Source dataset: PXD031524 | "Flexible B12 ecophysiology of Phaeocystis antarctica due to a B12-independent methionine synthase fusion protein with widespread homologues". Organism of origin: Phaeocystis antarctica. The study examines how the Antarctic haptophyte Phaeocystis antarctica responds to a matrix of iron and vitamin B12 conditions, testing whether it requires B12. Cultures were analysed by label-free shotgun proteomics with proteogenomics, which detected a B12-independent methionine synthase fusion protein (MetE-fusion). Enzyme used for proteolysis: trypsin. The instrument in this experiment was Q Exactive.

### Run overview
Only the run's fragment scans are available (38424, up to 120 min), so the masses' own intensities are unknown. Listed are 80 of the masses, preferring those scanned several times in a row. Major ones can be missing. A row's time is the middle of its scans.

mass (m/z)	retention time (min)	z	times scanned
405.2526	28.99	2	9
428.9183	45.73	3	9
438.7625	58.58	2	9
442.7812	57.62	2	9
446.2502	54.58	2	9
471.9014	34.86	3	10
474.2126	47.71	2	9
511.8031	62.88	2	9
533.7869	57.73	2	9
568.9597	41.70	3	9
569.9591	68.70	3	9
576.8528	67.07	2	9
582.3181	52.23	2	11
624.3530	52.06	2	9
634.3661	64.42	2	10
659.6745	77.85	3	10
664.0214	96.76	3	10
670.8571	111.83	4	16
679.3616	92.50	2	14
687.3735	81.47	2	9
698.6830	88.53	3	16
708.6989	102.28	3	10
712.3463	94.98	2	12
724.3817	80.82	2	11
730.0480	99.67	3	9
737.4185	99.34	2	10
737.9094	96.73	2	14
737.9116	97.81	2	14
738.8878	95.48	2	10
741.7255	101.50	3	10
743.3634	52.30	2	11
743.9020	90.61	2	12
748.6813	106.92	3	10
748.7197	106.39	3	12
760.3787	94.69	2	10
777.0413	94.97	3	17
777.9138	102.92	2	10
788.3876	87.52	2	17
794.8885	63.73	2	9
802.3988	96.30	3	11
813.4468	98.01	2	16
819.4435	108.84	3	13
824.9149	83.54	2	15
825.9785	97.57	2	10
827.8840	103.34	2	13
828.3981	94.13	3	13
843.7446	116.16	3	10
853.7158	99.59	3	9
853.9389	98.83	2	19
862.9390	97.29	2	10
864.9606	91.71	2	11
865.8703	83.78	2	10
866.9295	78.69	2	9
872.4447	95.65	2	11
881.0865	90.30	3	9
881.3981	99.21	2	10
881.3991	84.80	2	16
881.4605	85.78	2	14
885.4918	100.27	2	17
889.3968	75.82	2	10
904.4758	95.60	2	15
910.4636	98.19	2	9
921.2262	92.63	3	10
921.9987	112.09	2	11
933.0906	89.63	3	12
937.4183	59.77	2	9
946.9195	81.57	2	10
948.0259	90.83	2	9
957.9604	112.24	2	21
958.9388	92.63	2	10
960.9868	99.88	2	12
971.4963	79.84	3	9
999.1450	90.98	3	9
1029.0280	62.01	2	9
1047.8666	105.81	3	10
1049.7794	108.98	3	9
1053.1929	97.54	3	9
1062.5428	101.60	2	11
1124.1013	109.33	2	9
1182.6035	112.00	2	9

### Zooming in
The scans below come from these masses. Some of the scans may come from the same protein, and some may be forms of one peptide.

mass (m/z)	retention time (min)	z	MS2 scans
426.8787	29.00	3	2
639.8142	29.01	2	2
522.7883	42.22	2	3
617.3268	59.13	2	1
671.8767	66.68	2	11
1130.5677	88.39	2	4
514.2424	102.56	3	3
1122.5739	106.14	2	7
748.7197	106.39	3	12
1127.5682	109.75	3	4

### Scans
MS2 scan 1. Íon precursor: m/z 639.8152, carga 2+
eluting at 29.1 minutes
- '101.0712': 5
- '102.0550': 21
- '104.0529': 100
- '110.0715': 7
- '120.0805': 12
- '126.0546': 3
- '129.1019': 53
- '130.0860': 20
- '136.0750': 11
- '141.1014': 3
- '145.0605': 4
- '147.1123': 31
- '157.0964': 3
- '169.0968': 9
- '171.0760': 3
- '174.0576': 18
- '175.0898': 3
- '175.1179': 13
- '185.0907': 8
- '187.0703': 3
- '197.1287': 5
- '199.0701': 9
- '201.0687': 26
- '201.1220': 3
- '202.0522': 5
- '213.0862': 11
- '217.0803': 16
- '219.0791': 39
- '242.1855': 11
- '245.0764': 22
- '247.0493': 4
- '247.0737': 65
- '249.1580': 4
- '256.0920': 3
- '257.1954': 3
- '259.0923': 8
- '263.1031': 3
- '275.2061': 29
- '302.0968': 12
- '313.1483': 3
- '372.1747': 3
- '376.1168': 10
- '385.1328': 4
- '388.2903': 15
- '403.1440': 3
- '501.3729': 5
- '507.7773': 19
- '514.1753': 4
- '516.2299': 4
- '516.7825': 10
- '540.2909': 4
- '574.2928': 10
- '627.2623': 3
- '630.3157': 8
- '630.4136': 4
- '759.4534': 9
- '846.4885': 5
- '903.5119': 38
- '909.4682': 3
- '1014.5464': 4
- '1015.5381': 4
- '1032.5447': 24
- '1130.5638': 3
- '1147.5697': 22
Best match: MDEGSEELLKK [near certain, 99%]
Protein: ATP synthase subunit alpha (atpA, G9FIC2)
Peak identities: [(102.0550, "E immonium"), (104.0529, "M immonium"), (129.1019, "y1-H2O"), (130.0860, "y1-NH3"), (145.0605, "int. GS"), (147.1123, "y1"), (187.0703, "int. EG"), (199.0701, "int. SE-H2O"), (217.0803, "int. SE"), (219.0791, "a2"), (242.1855, "int. LK"), (245.0764, "int. DE"), (247.0737, "b2"), (257.1954, "y2-H2O"), (259.0923, "int. EE"), (275.2061, "y2"), (302.0968, "int. DEG"), (372.1747, "int. EEL"), (376.1168, "b3"), (388.2903, "y3"), (403.1440, "int. EGSE"), (501.3729, "y4"), (507.7773, "y9-H2O++"), (516.7825, "y9++"), (574.2928, "y10++"), (630.4136, "y5"), (759.4534, "y6"), (846.4885, "y7"), (903.5119, "y8"), (1014.5464, "y9-H2O"), (1015.5381, "y9-NH3"), (1032.5447, "y9"), (1130.5638, "y10-NH3"), (1147.5697, "y10")]

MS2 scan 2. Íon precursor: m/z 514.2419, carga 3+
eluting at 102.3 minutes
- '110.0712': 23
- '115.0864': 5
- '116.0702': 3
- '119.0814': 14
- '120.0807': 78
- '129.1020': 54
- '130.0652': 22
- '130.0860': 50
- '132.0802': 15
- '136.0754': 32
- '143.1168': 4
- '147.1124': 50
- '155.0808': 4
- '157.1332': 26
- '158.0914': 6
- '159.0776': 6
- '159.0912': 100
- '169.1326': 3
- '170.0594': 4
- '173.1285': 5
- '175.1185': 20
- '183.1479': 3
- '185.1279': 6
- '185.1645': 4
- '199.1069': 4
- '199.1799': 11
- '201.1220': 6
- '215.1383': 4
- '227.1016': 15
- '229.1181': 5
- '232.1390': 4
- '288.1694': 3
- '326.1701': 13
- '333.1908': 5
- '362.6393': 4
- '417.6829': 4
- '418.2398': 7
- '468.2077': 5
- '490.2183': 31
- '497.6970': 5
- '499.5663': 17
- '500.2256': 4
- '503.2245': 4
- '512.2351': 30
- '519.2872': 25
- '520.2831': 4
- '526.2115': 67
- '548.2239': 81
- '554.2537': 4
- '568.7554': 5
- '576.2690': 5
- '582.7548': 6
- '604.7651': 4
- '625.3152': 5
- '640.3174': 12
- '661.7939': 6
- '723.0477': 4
Best match: no confident match

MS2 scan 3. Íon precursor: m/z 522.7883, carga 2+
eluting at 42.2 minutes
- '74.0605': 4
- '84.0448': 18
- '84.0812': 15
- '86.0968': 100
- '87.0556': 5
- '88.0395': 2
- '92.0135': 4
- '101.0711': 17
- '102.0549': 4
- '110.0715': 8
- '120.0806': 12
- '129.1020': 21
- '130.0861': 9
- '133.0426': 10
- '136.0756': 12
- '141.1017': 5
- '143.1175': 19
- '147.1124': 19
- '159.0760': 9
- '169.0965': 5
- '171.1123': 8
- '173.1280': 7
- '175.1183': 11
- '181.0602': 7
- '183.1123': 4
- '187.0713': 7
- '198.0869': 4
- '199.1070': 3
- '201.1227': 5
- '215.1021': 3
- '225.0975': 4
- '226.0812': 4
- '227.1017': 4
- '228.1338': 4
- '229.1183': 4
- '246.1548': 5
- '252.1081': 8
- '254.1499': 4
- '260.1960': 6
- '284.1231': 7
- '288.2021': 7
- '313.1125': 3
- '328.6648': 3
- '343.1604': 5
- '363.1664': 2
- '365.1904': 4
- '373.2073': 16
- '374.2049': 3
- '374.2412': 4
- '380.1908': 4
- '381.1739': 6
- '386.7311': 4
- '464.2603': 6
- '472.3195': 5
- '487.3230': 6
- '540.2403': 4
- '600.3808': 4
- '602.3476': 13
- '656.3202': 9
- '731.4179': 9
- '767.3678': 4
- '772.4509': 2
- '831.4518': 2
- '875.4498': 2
Best match: QNSIDLNLK [near certain, 99%]
Protein: Ribosomal protein L20 (rpl20, G9FIE1)
Peak identities: [(84.0448, "Q-NH3 immonium"), (84.0812, "K-NH3 immonium"), (86.0968, "L/I immonium"), (87.0556, "N immonium"), (88.0395, "D immonium"), (101.0711, "a1"), (129.1020, "y1-H2O"), (130.0861, "y1-NH3"), (147.1124, "y1"), (225.0975, "b2-H2O"), (226.0812, "b2-NH3"), (260.1960, "y2"), (313.1125, "b3-NH3"), (343.1604, "int. DLN"), (374.2412, "y3"), (487.3230, "y4"), (540.2403, "b5-H2O"), (602.3476, "y5"), (767.3678, "b7-H2O")]

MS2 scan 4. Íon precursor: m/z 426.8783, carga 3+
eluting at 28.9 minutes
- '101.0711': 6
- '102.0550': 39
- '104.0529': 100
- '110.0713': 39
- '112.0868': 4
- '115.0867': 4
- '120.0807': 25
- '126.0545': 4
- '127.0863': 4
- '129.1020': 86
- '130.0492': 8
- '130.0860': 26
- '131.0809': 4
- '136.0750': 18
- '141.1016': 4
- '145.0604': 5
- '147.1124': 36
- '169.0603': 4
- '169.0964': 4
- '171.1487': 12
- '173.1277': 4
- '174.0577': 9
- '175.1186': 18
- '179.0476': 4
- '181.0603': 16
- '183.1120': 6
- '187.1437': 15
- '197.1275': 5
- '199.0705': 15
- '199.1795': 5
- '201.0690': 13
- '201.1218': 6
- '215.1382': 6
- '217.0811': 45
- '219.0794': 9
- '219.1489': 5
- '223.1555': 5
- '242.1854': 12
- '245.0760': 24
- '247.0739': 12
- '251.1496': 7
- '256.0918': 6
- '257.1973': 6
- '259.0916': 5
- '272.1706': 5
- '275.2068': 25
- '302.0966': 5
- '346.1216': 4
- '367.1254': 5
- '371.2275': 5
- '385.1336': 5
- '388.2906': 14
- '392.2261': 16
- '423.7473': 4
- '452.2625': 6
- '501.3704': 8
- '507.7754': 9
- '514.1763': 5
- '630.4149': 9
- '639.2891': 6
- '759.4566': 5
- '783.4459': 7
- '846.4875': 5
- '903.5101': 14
Same neutral mass as scan 1, at another charge and at about the same time. Recurring here: scan 1's y1, y2, y3, y4, y5, y6, y7 and y8.
Best match: MDEGSEELLKK [near certain, 99%]
Protein: ATP synthase subunit alpha (atpA, G9FIC2)
Peak identities: [(102.0550, "E immonium"), (104.0529, "M immonium"), (129.1020, "y1-H2O"), (130.0860, "y1-NH3"), (147.1124, "y1"), (219.0794, "a2"), (247.0739, "b2"), (257.1973, "y2-H2O"), (275.2068, "y2"), (302.0966, "int. DEG"), (346.1216, "int. SEE"), (371.2275, "y6-H2O++"), (388.2906, "y3"), (423.7473, "y7++"), (452.2625, "y8++"), (501.3704, "y4"), (507.7754, "y9-H2O++"), (630.4149, "y5"), (759.4566, "y6"), (846.4875, "y7"), (903.5101, "y8")]

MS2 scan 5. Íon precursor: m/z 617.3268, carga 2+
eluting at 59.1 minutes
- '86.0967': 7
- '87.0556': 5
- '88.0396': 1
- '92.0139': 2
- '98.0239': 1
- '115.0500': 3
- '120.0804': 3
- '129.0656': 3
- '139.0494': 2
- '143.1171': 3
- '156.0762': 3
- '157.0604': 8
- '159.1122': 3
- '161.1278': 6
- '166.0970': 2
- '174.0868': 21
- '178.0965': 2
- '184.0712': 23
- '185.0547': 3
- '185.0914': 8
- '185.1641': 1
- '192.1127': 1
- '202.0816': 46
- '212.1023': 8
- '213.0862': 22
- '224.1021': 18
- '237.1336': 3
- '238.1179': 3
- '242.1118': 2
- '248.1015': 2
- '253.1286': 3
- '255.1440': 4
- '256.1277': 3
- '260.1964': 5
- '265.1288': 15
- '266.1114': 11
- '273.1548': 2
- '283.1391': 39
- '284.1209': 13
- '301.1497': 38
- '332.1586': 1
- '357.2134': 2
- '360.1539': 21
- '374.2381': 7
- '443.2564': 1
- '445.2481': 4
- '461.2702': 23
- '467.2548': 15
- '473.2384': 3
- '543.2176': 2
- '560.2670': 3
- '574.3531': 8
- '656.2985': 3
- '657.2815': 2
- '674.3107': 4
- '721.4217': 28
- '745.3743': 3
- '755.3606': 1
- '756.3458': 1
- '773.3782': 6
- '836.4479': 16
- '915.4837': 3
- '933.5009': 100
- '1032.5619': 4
Best match: unassigned

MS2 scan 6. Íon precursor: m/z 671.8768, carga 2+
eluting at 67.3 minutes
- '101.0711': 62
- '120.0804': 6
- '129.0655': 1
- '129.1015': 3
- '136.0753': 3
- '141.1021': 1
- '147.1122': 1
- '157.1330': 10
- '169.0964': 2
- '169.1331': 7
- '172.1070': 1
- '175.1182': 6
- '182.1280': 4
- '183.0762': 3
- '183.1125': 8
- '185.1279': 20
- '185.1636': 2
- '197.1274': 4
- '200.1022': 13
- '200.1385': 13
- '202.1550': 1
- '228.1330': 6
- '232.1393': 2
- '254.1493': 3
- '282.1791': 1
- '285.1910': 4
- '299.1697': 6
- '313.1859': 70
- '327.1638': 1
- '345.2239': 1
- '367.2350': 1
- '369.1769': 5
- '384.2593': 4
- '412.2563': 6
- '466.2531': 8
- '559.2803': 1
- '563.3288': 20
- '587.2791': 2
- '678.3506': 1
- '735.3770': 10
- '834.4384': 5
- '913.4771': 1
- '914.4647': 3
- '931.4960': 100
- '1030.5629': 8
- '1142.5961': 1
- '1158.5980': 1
Best match: IAQVPVGDAFLGR [near certain, 99%]
Protein: ATP synthase subunit alpha (atpA, G9FIC2)
Peak identities: [(101.0711, "Q immonium"), (120.0804, "F immonium"), (157.1330, "a2"), (169.1331, "int. VP-CO"), (172.1070, "int. AQ-CO"), (175.1182, "y1"), (185.1279, "b2"), (197.1274, "int. VP"), (200.1022, "int. AQ"), (200.1385, "int. QV-CO"), (228.1330, "int. QV"), (232.1393, "y2"), (254.1493, "int. PVG"), (285.1910, "a3"), (299.1697, "int. AQV"), (313.1859, "b3"), (345.2239, "y3"), (369.1769, "int. PVGD"), (384.2593, "a4"), (412.2563, "b4"), (466.2531, "y9++"), (563.3288, "y5"), (587.2791, "int. PVGDAF"), (678.3506, "y6"), (735.3770, "y7"), (834.4384, "y8"), (913.4771, "y9-H2O"), (914.4647, "y9-NH3"), (931.4960, "y9"), (1030.5629, "y10")]

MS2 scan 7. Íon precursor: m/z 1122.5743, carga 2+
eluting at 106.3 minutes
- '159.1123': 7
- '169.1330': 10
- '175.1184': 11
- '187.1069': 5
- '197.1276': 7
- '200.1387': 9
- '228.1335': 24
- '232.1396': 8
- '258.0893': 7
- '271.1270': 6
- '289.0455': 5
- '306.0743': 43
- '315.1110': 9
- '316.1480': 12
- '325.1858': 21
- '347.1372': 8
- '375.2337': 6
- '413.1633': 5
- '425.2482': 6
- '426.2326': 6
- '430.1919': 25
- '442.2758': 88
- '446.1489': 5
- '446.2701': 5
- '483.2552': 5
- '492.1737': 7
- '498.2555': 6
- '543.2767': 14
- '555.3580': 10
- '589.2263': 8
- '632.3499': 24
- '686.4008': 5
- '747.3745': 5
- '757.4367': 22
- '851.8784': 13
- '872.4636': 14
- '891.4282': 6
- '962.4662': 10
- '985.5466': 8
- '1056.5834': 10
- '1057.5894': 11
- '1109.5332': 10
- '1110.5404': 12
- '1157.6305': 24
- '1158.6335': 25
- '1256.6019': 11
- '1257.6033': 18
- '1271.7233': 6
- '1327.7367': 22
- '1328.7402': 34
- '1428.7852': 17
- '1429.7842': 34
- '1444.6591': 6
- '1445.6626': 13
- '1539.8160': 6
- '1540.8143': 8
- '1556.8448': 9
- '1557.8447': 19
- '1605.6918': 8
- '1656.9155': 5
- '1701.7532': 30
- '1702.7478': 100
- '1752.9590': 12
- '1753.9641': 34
Best match: unassigned

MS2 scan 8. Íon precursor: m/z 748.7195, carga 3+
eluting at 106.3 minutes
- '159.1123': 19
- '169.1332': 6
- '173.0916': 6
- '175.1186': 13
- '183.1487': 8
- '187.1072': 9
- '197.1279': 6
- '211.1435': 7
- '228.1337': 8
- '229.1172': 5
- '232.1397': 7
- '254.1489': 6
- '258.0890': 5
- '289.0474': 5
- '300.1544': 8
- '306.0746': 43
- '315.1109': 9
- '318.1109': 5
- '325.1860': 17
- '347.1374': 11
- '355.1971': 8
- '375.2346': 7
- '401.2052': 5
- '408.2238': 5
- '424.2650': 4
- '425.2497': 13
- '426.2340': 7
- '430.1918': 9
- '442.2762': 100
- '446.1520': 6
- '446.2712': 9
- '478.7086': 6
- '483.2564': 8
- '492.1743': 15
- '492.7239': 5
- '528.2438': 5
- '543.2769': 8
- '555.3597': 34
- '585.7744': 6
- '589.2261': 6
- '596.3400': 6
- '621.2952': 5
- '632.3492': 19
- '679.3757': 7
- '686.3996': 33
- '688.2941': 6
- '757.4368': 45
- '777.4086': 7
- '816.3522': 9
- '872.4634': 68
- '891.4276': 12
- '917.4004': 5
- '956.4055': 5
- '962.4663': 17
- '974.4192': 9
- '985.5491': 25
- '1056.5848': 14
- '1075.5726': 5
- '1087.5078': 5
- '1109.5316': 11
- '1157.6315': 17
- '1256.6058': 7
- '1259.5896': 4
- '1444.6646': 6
Best match: SVC(cam)EP(ox)VQTGITAIDAMIPIGR [near certain, 99%]
Protein: ATP synthase subunit alpha (atpA, G9FIC2)
Peak identities: [(159.1123, "a2"), (173.0916, "int. TA"), (175.1186, "y1"), (183.1487, "int. IP-CO"), (187.1072, "b2"), (211.1435, "int. IP"), (228.1337, "int. VQ"), (229.1172, "int. ID"), (232.1397, "y2"), (300.1544, "int. AID"), (318.1109, "int. DAM"), (347.1374, "b3"), (401.2052, "int. TAID"), (424.2650, "y4-H2O"), (425.2497, "y4-NH3"), (442.2762, "y4"), (555.3597, "y5"), (589.2261, "b5"), (686.3996, "y6"), (688.2941, "b6"), (757.4368, "y7"), (816.3522, "b7"), (872.4634, "y8"), (917.4004, "b8"), (956.4055, "b9-H2O"), (974.4192, "b9"), (985.5491, "y9"), (1056.5848, "y10"), (1087.5078, "b10"), (1157.6315, "y11"), (1259.5896, "b12")]
Probable second peptide in the scan: SDINLPC(cam)GM(ox)FFAQDWASLR/3 at m/z 748.68, with y3 375.2346, b4 430.1918, y4 446.2712, b5 543.2769, y5 632.3492, y12 1444.6646

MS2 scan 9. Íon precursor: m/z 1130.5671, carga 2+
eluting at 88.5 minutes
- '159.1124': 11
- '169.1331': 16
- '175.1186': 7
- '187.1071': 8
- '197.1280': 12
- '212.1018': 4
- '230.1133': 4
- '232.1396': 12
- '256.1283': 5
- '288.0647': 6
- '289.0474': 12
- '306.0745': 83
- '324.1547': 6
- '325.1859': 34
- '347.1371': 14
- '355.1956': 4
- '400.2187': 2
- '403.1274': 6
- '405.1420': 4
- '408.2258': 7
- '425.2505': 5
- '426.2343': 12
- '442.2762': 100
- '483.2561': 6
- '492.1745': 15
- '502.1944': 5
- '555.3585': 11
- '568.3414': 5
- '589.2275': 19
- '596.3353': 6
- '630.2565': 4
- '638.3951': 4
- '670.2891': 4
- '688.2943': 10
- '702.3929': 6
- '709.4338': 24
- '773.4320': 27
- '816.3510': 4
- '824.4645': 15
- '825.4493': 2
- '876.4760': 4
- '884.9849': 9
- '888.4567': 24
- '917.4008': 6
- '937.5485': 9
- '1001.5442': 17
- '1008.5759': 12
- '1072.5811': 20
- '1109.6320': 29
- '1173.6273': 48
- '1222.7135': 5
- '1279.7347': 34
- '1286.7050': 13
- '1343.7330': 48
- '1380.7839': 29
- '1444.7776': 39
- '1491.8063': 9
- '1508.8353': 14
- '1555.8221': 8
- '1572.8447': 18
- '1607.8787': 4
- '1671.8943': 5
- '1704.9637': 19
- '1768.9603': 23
Best match: no confident match

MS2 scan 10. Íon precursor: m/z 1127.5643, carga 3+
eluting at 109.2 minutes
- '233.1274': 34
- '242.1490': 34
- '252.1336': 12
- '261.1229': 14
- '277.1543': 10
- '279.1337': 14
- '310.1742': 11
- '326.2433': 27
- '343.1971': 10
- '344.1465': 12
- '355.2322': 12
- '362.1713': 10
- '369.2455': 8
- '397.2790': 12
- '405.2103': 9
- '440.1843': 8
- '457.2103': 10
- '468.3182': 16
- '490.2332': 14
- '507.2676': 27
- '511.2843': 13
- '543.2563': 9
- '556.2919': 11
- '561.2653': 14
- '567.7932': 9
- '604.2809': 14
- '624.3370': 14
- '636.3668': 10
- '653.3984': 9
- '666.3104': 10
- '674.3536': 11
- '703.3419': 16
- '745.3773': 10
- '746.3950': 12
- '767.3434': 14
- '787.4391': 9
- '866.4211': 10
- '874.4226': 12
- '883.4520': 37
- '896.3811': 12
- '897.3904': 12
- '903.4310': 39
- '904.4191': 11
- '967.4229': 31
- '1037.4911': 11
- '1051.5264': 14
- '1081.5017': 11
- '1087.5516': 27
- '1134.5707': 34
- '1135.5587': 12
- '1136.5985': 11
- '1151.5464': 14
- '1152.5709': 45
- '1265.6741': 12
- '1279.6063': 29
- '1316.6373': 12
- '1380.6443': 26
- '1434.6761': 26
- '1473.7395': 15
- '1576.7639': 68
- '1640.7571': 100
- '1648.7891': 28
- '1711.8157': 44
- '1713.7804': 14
Best match: IIVAANADDPATLQYIAPYTGAALAEYFM(ox)YK [near certain, 99%]
Protein: ATP synthase subunit alpha (atpA, G9FIC2)
Peak identities: [(233.1274, "int. PY-CO"), (242.1490, "int. LQ"), (261.1229, "int. PY"), (277.1543, "int. YI"), (310.1742, "y2"), (326.2433, "b3"), (343.1971, "int. TLQ"), (355.2322, "int. IVAA"), (362.1713, "int. PYT"), (397.2790, "b4"), (405.2103, "int. LQY"), (440.1843, "y3-NH3"), (457.2103, "y3"), (468.3182, "b5"), (490.2332, "int. PYTGA"), (511.2843, "int. PATLQ"), (561.2653, "int. PYTGAA"), (604.2809, "y4"), (636.3668, "b7-NH3"), (653.3984, "b7"), (674.3536, "int. PATLQY"), (703.3419, "y5-CH4SO"), (767.3434, "y5"), (866.4211, "b9-NH3"), (883.4520, "b9"), (896.3811, "y6"), (897.3904, "y6 M+1"), (903.4310, "y7-CH4SO"), (904.4191, "y16-NH3++"), (967.4229, "y7"), (1051.5264, "b11"), (1087.5516, "y9-CH4SO"), (1134.5707, "b12-H2O"), (1135.5587, "b12-NH3"), (1151.5464, "y9"), (1152.5709, "b12"), (1265.6741, "b13"), (1279.6063, "y11"), (1380.6443, "y12"), (1576.7639, "y14-CH4SO"), (1640.7571, "y14"), (1711.8157, "y15")]

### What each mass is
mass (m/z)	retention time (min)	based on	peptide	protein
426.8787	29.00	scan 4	MDEGSEELLKK	atpA
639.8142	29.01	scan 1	MDEGSEELLKK	atpA
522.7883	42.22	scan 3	QNSIDLNLK	rpl20
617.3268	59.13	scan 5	unknown	-
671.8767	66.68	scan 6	IAQVPVGDAFLGR	atpA
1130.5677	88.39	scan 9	unknown	-
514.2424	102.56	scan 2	unknown	-
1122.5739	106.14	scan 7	unknown	-
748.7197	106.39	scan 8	SVC(cam)EP(ox)VQTGITAIDAMIPIGR	atpA
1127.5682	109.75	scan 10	IIVAANADDPATLQYIAPYTGAALAEYFM(ox)YK	atpA

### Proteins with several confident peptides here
- Scans 1, 4, 6, 8 and 10: 4 peptides of ATP synthase subunit alpha (atpA, G9FIC2). These scans cover residues 95-107, 142-162, 223-253 and 482-492 of its 501 residues.